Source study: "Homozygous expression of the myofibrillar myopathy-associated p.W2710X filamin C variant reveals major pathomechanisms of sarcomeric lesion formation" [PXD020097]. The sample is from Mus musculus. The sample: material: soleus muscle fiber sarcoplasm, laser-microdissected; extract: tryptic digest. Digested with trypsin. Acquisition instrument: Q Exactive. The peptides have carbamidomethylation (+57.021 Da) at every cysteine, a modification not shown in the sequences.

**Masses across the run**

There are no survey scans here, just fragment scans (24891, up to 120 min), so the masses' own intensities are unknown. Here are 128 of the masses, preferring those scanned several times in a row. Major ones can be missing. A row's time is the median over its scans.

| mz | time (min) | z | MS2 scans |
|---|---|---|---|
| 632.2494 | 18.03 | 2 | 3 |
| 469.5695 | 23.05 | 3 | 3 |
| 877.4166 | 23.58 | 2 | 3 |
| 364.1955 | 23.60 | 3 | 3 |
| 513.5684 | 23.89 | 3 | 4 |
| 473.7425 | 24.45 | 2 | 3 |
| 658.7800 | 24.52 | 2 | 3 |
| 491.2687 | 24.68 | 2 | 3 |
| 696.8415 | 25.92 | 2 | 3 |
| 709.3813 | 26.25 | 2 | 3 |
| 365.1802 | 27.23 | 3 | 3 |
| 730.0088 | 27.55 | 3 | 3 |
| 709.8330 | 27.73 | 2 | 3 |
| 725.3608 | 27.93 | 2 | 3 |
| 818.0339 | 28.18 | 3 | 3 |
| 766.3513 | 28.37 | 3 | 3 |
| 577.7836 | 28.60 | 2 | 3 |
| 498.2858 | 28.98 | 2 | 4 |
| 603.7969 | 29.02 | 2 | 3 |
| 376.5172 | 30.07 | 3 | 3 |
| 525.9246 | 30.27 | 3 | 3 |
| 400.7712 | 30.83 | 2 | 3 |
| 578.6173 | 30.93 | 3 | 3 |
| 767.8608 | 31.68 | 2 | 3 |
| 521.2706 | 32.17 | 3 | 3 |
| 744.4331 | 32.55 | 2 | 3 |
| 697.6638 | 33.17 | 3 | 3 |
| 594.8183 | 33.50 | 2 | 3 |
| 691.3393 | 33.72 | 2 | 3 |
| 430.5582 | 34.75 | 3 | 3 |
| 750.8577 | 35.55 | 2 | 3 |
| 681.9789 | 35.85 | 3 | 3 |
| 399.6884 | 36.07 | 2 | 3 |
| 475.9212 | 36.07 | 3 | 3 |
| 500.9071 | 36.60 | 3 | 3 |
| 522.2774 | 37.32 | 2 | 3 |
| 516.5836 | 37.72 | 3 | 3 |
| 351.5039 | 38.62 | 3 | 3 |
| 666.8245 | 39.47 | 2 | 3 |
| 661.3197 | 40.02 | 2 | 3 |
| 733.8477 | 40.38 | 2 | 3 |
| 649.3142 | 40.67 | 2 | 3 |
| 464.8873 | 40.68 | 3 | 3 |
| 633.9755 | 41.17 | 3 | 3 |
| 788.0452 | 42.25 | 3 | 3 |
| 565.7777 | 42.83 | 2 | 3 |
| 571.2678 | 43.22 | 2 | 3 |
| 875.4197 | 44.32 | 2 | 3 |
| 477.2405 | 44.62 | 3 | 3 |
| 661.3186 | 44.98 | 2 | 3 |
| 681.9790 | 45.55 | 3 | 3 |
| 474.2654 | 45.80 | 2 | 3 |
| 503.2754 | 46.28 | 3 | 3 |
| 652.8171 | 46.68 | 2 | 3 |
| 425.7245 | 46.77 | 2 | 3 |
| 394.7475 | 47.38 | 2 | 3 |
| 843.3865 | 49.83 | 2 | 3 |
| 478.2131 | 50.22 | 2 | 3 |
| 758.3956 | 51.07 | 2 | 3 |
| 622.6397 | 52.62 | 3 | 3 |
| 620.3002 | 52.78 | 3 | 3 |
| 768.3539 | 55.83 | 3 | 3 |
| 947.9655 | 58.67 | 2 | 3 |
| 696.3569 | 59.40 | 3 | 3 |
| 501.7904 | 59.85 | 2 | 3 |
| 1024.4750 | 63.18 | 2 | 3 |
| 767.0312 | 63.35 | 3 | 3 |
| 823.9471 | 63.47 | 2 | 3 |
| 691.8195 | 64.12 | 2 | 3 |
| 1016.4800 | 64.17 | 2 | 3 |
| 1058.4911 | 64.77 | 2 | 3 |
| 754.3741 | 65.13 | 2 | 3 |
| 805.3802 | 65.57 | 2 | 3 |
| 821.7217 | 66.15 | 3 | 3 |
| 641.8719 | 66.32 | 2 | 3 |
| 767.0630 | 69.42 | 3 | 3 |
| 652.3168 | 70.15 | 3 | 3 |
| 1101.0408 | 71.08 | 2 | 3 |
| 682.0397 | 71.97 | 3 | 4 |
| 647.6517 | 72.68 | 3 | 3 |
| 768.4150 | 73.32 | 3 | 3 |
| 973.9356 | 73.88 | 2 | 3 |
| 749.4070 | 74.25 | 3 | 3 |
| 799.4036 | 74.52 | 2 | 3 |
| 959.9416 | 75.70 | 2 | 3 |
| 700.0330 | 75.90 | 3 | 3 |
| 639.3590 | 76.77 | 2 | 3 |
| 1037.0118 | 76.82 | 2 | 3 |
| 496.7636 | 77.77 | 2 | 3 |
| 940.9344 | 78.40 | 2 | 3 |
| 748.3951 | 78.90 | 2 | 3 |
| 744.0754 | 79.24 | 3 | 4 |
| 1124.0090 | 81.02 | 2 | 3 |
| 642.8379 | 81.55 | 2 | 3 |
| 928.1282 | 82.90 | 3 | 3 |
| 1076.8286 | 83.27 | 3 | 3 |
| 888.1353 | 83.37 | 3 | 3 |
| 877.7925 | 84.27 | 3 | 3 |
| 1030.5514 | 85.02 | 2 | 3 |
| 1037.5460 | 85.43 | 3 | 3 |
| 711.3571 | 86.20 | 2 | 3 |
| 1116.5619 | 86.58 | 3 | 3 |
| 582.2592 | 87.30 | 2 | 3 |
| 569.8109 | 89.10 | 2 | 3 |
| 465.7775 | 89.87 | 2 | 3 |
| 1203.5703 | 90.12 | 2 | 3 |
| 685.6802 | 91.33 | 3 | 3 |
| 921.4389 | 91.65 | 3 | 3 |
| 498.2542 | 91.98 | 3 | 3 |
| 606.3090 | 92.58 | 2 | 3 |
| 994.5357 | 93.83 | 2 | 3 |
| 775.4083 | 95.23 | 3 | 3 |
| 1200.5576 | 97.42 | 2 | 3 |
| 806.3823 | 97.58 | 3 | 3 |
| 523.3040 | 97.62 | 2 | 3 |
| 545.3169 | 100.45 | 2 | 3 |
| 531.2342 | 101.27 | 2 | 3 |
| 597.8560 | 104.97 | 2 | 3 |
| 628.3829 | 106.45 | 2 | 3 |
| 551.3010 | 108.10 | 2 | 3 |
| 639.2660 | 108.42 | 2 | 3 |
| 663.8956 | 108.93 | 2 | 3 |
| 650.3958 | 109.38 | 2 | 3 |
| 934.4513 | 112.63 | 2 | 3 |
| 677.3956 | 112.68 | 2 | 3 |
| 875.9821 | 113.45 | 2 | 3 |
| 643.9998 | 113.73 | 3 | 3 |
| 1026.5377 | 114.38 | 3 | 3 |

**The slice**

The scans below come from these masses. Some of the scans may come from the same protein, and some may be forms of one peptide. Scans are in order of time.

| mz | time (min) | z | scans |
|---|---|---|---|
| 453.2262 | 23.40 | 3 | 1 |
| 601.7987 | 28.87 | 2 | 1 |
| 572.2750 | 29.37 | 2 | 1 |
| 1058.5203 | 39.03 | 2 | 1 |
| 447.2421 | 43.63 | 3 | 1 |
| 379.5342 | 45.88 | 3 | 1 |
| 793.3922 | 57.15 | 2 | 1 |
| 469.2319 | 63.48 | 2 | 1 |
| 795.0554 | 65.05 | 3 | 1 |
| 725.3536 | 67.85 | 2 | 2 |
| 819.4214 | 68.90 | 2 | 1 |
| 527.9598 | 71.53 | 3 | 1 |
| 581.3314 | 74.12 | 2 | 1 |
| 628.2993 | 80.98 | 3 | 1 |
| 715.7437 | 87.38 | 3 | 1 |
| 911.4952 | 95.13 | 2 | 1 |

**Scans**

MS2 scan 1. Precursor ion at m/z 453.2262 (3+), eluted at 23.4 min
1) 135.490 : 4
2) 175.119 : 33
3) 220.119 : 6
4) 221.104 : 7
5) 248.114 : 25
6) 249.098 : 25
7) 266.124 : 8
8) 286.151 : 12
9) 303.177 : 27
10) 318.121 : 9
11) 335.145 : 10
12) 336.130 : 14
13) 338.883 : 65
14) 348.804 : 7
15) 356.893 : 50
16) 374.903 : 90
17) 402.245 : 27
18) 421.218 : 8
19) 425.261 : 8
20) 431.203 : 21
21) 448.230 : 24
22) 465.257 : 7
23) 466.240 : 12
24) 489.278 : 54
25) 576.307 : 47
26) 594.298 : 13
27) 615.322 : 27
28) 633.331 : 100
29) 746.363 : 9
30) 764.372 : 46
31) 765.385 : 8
Fragment ions: {"175.119": "y1", "303.177": "y2", "402.245": "y3", "489.278": "y4", "576.307": "y5", "633.331": "y6", "764.372": "y7", "266.124": "b2", "466.240": "b4", "594.298": "b5", "286.151": "y2-NH3", "615.322": "y6-H2O", "746.363": "y7-H2O", "248.114": "b2-H2O", "249.098": "b2-NH3", "335.145": "b3-H2O", "336.130": "b3-NH3", "448.230": "b4-H2O"}
Likeliest peptide: QHSLQMGSSVQR
Estimated confidence: secure
Source protein: Myomesin-3 (Myom3, A2ABU4)

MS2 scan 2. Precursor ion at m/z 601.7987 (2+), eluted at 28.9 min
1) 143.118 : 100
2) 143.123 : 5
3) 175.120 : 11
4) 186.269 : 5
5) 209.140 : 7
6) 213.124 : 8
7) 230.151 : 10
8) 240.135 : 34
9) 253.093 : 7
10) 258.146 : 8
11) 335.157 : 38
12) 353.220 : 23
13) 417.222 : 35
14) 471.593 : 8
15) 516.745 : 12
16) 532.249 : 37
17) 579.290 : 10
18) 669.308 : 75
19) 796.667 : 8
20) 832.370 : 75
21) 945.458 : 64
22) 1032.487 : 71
Fragment ions: no assignments
Likeliest peptide: no peptide assigned

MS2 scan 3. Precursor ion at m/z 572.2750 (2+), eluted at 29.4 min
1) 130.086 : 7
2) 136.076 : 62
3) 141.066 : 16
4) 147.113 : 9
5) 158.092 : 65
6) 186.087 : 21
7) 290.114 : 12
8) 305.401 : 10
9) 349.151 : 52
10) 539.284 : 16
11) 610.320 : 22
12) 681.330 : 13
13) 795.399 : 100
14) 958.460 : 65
Fragment ions: {"147.113": "y1", "539.284": "y5", "610.320": "y6", "795.399": "y8", "958.460": "y9", "186.087": "b2", "349.151": "b3", "130.086": "y1-NH3", "158.092": "a2", "136.076": "Y immonium"}
Likeliest peptide: NAYGQASSFAK
Estimated confidence: secure
Source protein: Myomesin-3 (Myom3, A2ABU4)

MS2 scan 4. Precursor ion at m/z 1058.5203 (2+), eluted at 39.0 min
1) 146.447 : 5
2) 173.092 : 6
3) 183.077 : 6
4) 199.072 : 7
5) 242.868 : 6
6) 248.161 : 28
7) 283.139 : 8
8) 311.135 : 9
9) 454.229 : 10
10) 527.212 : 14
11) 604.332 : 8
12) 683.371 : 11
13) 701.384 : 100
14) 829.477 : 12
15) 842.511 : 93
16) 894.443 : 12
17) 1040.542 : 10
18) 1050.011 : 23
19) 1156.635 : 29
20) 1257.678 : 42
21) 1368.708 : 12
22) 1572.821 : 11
Fragment ions: {"248.161": "y2", "604.332": "y5", "701.384": "y6", "829.477": "y7", "1156.635": "y10", "1257.678": "y11", "894.443": "y15++", "683.371": "y6-H2O", "1040.542": "y9-NH3", "1368.708": "y12-NH3", "183.077": "b2-H2O", "311.135": "b4-H2O", "527.212": "b6-H2O", "173.092": "a2", "1050.011": "parent-NH3++", "454.229": "internal PIQD"}
Likeliest peptide: EAGASEWQTVNNKPIQDTK
Estimated confidence: probable
Source protein: Myomesin-3 (Myom3, A2ABU4)

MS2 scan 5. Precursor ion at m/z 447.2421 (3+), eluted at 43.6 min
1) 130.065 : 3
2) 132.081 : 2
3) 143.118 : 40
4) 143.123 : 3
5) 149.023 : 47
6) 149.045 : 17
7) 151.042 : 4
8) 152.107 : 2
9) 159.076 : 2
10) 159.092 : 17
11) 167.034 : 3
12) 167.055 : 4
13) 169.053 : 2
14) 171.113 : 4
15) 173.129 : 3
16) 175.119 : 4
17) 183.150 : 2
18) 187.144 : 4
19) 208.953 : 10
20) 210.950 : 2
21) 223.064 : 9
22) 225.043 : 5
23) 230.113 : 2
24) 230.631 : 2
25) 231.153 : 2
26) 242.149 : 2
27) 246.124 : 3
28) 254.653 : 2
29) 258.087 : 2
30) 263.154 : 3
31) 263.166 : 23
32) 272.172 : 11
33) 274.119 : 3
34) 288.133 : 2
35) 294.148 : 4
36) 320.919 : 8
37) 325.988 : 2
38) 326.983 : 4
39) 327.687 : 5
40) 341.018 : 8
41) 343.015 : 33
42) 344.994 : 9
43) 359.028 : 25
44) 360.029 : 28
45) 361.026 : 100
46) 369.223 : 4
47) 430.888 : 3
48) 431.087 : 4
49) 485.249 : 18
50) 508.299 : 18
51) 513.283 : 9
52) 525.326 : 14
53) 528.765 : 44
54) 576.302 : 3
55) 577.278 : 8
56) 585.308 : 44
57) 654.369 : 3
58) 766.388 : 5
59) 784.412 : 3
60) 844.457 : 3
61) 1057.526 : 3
Fragment ions: {"175.119": "y1", "272.172": "y2", "525.326": "y4", "263.166": "y4++", "654.369": "y5", "327.687": "y5++", "485.249": "y7++", "528.765": "y8++", "585.308": "y9++", "171.113": "b2", "508.299": "y4-NH3", "254.653": "y4-NH3++", "766.388": "y6-NH3", "576.302": "y9-H2O++", "143.118": "a2", "159.092": "W immonium"}
Likeliest peptide: AVLSWEEPRPR
Estimated confidence: secure
Source protein: Myomesin-3 (Myom3, A2ABU4)

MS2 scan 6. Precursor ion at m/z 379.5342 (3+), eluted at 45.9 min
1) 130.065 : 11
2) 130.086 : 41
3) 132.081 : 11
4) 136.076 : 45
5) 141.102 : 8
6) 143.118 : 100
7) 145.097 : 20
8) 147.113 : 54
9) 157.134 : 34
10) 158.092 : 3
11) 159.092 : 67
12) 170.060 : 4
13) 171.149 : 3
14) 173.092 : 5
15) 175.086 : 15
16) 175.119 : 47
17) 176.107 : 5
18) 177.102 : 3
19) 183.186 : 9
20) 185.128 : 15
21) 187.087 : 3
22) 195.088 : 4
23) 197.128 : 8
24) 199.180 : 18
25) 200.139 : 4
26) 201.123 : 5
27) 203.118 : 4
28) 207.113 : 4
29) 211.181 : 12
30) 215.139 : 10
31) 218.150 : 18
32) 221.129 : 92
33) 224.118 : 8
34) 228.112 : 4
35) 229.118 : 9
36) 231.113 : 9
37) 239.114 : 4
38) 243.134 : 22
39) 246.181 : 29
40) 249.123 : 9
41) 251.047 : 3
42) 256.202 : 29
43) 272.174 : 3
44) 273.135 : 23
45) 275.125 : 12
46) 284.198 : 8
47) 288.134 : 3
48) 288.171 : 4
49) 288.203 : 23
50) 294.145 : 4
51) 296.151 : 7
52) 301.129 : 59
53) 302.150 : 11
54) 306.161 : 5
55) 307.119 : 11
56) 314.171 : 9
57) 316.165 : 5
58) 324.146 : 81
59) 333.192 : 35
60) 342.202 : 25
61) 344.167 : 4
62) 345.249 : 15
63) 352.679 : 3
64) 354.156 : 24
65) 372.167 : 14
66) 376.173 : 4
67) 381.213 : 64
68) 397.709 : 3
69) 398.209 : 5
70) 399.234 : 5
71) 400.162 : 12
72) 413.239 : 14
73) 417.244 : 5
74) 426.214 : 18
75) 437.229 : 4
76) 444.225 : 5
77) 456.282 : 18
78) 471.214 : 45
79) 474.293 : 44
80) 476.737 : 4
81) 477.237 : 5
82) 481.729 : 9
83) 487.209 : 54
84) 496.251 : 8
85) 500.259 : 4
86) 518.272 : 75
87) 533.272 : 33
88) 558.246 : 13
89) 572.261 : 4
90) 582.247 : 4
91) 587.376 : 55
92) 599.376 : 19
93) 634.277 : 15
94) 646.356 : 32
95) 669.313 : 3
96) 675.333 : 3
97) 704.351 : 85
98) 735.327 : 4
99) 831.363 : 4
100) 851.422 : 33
Fragment ions: {"147.113": "y1", "218.150": "y2", "381.213": "y3", "518.272": "y4", "704.351": "y5", "352.679": "y5++", "851.422": "y6", "426.214": "y6++", "476.737": "y7++", "185.128": "b2", "130.086": "y1-NH3", "200.139": "y2-H2O", "201.123": "y2-NH3", "500.259": "y4-H2O", "344.167": "y5-NH3++", "157.134": "a2", "372.167": "internal HYA", "471.214": "internal FWH", "487.209": "internal WHY", "558.246": "internal WHYA", "572.261": "internal TFWH", "634.277": "internal FWHY", "136.076": "Y immonium", "159.092": "W immonium", "477.237": "y7++ M+1"}
Likeliest peptide: LATFWHYAK
Estimated confidence: secure
Source protein: ATP synthase F(0) complex subunit g, mitochondrial (Atp5mg, Q9CPQ8)

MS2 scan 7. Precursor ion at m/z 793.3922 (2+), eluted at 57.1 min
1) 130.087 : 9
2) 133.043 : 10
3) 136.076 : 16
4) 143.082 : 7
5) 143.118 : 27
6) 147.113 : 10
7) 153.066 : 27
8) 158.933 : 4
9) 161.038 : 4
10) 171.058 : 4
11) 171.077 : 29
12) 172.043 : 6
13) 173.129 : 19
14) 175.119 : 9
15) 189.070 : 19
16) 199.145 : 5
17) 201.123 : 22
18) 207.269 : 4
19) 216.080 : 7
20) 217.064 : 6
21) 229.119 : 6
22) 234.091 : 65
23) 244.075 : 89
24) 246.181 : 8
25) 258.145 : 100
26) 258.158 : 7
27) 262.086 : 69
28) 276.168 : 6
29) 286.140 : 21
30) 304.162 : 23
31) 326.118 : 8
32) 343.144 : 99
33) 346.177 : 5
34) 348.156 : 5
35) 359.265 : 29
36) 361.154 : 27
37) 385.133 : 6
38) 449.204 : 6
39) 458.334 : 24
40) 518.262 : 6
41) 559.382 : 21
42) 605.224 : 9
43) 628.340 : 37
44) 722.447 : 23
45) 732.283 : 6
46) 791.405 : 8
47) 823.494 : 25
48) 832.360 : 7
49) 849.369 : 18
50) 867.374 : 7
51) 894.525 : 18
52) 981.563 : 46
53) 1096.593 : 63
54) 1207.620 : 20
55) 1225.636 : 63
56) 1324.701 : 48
Fragment ions: {"147.113": "y1", "246.181": "y2", "359.265": "y3", "458.334": "y4", "559.382": "y5", "722.447": "y6", "823.494": "y7", "894.525": "y8", "981.563": "y9", "1096.593": "y10", "1225.636": "y11", "1324.701": "y12", "262.086": "b2", "361.154": "b3", "605.224": "b5", "130.087": "y1-NH3", "1207.620": "y11-H2O", "244.075": "b2-H2O", "343.144": "b3-H2O", "133.043": "a1", "234.091": "a2", "173.129": "internal TV-CO", "201.123": "internal TV", "229.119": "internal VE", "136.076": "Y immonium"}
Likeliest peptide: CTVEDSATYTVLVK
Estimated confidence: secure
Source protein: Myomesin-3 (Myom3, A2ABU4)

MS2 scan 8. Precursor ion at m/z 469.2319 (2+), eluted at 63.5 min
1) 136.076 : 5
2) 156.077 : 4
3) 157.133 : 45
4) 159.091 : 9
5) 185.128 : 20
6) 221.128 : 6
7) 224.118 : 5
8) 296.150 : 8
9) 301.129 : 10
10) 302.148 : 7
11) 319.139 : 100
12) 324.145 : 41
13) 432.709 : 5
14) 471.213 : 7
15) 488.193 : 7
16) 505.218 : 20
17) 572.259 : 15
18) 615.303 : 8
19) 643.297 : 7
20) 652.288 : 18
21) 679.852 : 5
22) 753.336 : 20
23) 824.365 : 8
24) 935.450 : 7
Relative to scan 6, this peptide measures about 199.13 Da lighter. Shared peaks include that scan's b2. Shifted by that mass: scan 6's y4 to 319.139 (y2 here), y5 to 505.218 (y3 here), y6 to 652.288 (y4 here).
Fragment ions: {"319.139": "y2", "505.218": "y3", "652.288": "y4", "753.336": "y5", "824.365": "y6", "185.128": "b2", "301.129": "y2-H2O", "157.133": "a2", "296.150": "internal WH-CO", "324.145": "internal WH", "471.213": "internal FWH", "572.259": "internal TFWH", "136.076": "Y immonium", "159.091": "W immonium"}
Likeliest peptide: LATFWHY
Estimated confidence: secure
Source protein: ATP synthase F(0) complex subunit g, mitochondrial (Atp5mg, Q9CPQ8)

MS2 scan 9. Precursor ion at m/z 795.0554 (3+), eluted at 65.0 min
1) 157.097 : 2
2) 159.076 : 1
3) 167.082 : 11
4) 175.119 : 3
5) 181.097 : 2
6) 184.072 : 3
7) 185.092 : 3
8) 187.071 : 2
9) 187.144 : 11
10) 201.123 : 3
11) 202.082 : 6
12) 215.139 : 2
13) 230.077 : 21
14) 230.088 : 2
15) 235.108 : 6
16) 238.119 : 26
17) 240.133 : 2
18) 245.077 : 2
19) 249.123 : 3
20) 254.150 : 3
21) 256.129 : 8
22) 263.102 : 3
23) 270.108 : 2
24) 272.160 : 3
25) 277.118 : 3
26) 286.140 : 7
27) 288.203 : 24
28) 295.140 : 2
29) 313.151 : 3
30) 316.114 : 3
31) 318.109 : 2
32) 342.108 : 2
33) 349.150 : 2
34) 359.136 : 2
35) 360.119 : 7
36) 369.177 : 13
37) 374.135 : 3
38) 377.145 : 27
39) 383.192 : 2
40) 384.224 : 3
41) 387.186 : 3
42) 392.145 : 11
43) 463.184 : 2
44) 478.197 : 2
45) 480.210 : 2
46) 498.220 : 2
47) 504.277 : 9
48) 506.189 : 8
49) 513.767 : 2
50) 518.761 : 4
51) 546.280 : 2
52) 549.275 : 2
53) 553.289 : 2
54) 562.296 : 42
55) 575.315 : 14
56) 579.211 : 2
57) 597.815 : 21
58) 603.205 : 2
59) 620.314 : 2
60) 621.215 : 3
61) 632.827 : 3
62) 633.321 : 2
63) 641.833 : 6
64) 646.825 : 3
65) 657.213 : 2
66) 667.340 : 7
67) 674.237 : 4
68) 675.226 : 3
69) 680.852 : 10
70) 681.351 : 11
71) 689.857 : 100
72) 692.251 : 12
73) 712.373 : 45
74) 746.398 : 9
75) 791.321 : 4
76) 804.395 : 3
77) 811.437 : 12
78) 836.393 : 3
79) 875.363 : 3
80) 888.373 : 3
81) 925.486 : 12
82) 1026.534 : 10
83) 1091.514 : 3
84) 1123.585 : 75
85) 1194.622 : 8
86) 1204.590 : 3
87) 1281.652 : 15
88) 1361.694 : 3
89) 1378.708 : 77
Fragment ions: {"175.119": "y1", "288.203": "y2", "504.277": "y4", "575.315": "y5", "712.373": "y6", "811.437": "y7", "925.486": "y8", "1026.534": "y9", "513.767": "y9++", "1123.585": "y10", "562.296": "y10++", "1194.622": "y11", "597.815": "y11++", "1281.652": "y12", "1378.708": "y13", "689.857": "y13++", "746.398": "y14++", "230.077": "b2", "377.145": "b3", "506.189": "b4", "621.215": "b5", "692.251": "b6", "791.321": "b7", "553.289": "y10-H2O++", "680.852": "y13-H2O++", "359.136": "b3-H2O", "360.119": "b3-NH3", "603.205": "b5-H2O", "674.237": "b6-H2O", "675.226": "b6-NH3", "202.082": "a2", "349.150": "a3", "157.097": "internal PS-CO", "159.076": "internal SA", "167.082": "internal PS-H2O", "185.092": "internal PS", "187.071": "internal DA", "187.144": "internal TI-CO", "201.123": "internal VT", "215.139": "internal TI", "235.108": "internal DF-CO", "238.119": "internal PSA-H2O", "245.077": "internal ED", "249.123": "internal FE-CO", "254.150": "internal AVT-H2O", "256.129": "internal PSA", "263.102": "internal DF", "272.160": "internal AVT", "277.118": "internal FE", "286.140": "internal DAV", "295.140": "internal PTN-H2O", "313.151": "internal PTN", "316.114": "internal EDA", "374.135": "internal DFE-H2O", "387.186": "internal DAVT", "392.145": "internal DFE", "463.184": "internal FEDA", "549.275": "internal PTNVH", "620.314": "internal PTNVHA", "681.351": "y13-H2O++ M+1"}
Likeliest peptide: NDFEDAVTIPSAPTNVHASEIR
Estimated confidence: secure
Source protein: Myomesin-3 (Myom3, A2ABU4)

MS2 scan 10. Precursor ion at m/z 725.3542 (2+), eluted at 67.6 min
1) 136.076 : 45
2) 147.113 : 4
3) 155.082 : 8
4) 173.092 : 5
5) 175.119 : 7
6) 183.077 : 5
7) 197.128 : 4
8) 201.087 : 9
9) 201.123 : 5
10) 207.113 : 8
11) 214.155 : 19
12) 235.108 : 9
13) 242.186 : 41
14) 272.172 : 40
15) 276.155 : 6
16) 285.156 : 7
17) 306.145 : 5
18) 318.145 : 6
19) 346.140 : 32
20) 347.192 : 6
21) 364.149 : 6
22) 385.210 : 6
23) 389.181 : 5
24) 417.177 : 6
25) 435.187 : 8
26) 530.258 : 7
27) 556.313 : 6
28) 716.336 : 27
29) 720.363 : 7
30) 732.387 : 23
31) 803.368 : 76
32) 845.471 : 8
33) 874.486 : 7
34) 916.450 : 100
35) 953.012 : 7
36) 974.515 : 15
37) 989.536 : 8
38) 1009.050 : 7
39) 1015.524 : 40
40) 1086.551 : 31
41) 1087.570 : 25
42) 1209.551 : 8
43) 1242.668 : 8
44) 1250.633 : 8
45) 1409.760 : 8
Fragment ions: {"175.119": "y1", "272.172": "y2", "530.258": "y4", "716.336": "y5", "803.368": "y6", "916.450": "y7", "1015.524": "y8", "1086.551": "y9", "201.087": "b2", "364.149": "b3", "435.187": "b4", "183.077": "b2-H2O", "346.140": "b3-H2O", "417.177": "b4-H2O", "173.092": "a2", "201.123": "internal LS", "207.113": "internal AY-CO", "235.108": "internal AY", "306.145": "internal AYA", "136.076": "Y immonium"}
Likeliest peptide: EAYAVLSWEEPR
Estimated confidence: secure
Source protein: Myomesin-3 (Myom3, A2ABU4)

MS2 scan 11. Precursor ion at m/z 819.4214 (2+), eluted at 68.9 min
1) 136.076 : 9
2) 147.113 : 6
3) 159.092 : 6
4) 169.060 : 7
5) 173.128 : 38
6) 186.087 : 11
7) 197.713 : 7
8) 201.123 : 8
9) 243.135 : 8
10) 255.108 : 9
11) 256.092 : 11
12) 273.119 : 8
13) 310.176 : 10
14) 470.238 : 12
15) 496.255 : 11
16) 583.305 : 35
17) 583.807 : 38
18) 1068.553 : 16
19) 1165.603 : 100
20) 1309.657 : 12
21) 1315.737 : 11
Fragment ions: {"147.113": "y1", "310.176": "y2", "496.255": "y3", "1068.553": "y8", "1165.603": "y9", "583.305": "y9++", "1309.657": "y11", "201.123": "b2", "173.128": "a2", "186.087": "internal QG", "255.108": "internal QGS-H2O", "273.119": "internal QGS", "470.238": "internal PPFQ", "136.076": "Y immonium", "159.092": "W immonium", "583.807": "y9++ M+1"}
Likeliest peptide: TVQGSPPFQVTWYK
Estimated confidence: secure
Source protein: Myomesin-3 (Myom3, A2ABU4)

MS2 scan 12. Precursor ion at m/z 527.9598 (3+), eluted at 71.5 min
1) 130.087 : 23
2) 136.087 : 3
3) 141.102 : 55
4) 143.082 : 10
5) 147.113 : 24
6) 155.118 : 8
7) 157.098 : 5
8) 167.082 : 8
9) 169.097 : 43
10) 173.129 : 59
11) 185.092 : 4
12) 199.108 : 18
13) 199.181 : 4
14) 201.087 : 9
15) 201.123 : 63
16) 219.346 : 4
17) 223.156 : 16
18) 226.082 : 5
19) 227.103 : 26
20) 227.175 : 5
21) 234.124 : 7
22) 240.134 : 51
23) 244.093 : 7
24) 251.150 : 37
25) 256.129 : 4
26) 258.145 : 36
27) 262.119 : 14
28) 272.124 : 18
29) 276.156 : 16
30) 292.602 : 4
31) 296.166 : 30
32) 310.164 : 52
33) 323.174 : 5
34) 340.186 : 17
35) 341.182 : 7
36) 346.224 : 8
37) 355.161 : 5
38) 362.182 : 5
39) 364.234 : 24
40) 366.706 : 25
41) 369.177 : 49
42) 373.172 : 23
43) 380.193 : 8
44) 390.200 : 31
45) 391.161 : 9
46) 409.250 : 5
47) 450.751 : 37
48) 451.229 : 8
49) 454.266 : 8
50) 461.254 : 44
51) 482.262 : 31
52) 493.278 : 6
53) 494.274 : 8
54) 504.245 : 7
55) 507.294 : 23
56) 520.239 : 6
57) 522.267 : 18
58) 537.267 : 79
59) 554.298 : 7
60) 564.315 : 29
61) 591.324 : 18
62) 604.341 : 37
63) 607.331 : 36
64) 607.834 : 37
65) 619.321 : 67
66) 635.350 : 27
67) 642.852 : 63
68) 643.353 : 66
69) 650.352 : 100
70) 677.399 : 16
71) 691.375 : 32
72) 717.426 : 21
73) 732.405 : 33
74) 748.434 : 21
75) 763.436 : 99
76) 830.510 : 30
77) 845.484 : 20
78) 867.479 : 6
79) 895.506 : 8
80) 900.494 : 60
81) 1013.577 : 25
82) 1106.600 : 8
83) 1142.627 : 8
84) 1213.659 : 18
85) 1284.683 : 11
Fragment ions: {"147.113": "y1", "276.156": "y2", "390.200": "y3", "537.267": "y4", "650.352": "y5", "763.436": "y6", "900.494": "y7", "450.751": "y7++", "1013.577": "y8", "507.294": "y8++", "1142.627": "y9", "1213.659": "y10", "607.331": "y10++", "642.852": "y11++", "691.375": "y12++", "461.254": "y12+++", "201.123": "b2", "130.087": "y1-NH3", "258.145": "y2-H2O", "373.172": "y3-NH3", "520.239": "y4-NH3", "173.129": "a2", "141.102": "internal PA-CO", "143.082": "internal AA", "157.098": "internal SP-CO", "167.082": "internal SP-H2O", "169.097": "internal PA", "185.092": "internal SP", "199.181": "internal LI-CO", "201.087": "internal AE", "223.156": "internal LH-CO", "226.082": "internal NE-H2O", "227.175": "internal LI", "234.124": "internal FN-CO", "240.134": "internal PAA", "244.093": "internal NE", "251.150": "internal LH", "256.129": "internal SPA", "262.119": "internal FN", "272.124": "internal AAE", "362.182": "internal ELH-H2O", "364.234": "internal LHL", "369.177": "internal PAAE", "380.193": "internal ELH", "391.161": "internal FNE", "451.229": "internal AELH", "482.262": "internal PAAEL", "493.278": "internal ELHL", "504.245": "internal IFNE", "619.321": "internal PAAELH", "607.834": "y10++ M+1", "643.353": "y11++ M+1"}
Likeliest peptide: LSPAAELHLIFNEK
Estimated confidence: secure
Source protein: Myomesin-3 (Myom3, A2ABU4)

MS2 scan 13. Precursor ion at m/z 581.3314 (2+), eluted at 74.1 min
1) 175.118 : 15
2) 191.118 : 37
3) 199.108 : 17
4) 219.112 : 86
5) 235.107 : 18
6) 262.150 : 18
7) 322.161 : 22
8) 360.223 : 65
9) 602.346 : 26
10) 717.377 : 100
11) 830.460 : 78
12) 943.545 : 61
Fragment ions: {"360.223": "y3", "602.346": "y5", "717.377": "y6", "830.460": "y7", "943.545": "y8", "219.112": "b2", "191.118": "a2"}
Likeliest peptide: FALLDLEK(fo)GK
Estimated confidence: probable
Source protein: Myomesin-3 (Myom3, A2ABU4)

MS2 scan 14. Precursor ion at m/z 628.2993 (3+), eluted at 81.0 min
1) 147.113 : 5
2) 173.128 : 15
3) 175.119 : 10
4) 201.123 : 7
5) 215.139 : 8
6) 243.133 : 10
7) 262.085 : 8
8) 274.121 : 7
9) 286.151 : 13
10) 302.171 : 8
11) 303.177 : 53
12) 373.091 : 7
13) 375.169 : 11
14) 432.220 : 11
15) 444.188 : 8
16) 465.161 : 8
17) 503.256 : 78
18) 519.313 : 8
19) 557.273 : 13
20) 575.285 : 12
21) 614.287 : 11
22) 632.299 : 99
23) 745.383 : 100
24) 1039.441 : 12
Fragment ions: {"175.119": "y1", "303.177": "y2", "432.220": "y3", "503.256": "y4", "632.299": "y5", "745.383": "y6", "201.123": "b2", "302.171": "b3", "575.285": "b5", "1039.441": "b9", "286.151": "y2-NH3", "614.287": "y5-H2O", "444.188": "b4-H2O", "557.273": "b5-H2O", "173.128": "a2", "215.139": "internal LT", "243.133": "internal LE", "262.085": "internal TC", "274.121": "internal CL", "375.169": "internal LTC", "465.161": "internal FSDD"}
Likeliest peptide: SLTCLFSDDVLEAEQR
Estimated confidence: secure
Source protein: Myomesin-3 (Myom3, A2ABU4)

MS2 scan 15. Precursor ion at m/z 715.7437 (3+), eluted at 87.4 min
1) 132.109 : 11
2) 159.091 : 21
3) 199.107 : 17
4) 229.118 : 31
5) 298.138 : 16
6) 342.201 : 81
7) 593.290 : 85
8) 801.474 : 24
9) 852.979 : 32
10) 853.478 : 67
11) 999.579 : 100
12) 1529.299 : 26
Fragment ions: {"801.474": "y7", "999.579": "y9", "852.979": "y16++", "229.118": "b2", "342.201": "b3", "199.107": "internal PT", "298.138": "internal PAE", "593.290": "internal PPTPAE"}
Likeliest peptide: VELVPPTPAEIPTAIQSVK(fo)K
Estimated confidence: outside chance
Source protein: ATP synthase F(0) complex subunit g, mitochondrial (Atp5mg, Q9CPQ8), if the peptide is right

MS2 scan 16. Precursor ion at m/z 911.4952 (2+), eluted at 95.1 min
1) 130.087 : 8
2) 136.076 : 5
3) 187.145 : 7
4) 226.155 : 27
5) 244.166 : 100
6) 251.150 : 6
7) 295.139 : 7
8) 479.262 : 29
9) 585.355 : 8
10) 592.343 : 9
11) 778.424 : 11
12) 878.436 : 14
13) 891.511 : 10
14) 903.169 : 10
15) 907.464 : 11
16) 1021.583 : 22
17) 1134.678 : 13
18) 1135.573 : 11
Fragment ions: {"244.166": "y2", "585.355": "y5", "1021.583": "y8", "1134.678": "y9", "130.087": "y1-NH3", "226.155": "y2-H2O", "251.150": "internal LH", "479.262": "internal HILD"}
Likeliest peptide: AGTTLDEIWLHILDPK
Estimated confidence: probable
Source protein: Myomesin-3 (Myom3, A2ABU4)

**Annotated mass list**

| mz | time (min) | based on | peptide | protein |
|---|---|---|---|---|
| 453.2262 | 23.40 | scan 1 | QHSLQMGSSVQR | Myom3 |
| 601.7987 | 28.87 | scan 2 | unknown | - |
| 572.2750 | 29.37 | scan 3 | NAYGQASSFAK | Myom3 |
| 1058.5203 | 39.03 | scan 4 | EAGASEWQTVNNKPIQDTK | Myom3 |
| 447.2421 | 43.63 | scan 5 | AVLSWEEPRPR | Myom3 |
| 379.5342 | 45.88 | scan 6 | LATFWHYAK | Atp5mg |
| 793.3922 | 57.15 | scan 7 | CTVEDSATYTVLVK | Myom3 |
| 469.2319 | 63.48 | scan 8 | LATFWHY | Atp5mg |
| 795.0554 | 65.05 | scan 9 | NDFEDAVTIPSAPTNVHASEIR | Myom3 |
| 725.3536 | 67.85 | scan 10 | EAYAVLSWEEPR | Myom3 |
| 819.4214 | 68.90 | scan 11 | TVQGSPPFQVTWYK | Myom3 |
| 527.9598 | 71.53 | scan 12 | LSPAAELHLIFNEK | Myom3 |
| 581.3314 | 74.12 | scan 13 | FALLDLEK(fo)GK | Myom3 |
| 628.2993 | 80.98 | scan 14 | SLTCLFSDDVLEAEQR | Myom3 |
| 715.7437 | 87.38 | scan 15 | VELVPPTPAEIPTAIQSVK(fo)K (only a guess) | Atp5mg, if the peptide is right |
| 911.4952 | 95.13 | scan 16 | AGTTLDEIWLHILDPK | Myom3 |

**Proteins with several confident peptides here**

- Scans 1, 3, 4, 5, 7, 9, 10, 11, 12, 13, 14 and 16: 12 peptides of Myomesin-3 (Myom3, A2ABU4). These scans cover residues 37-48, 176-189, 220-244, 289-304, 493-528, 561-570, 641-659, 1033-1046 and 1271-1286 of its 1439 residues.
- Scans 6 and 8: 2 peptides of ATP synthase F(0) complex subunit g, mitochondrial (Atp5mg, Q9CPQ8). These scans cover residues 27-35 of its 103 residues. Scan 15 may belong here too.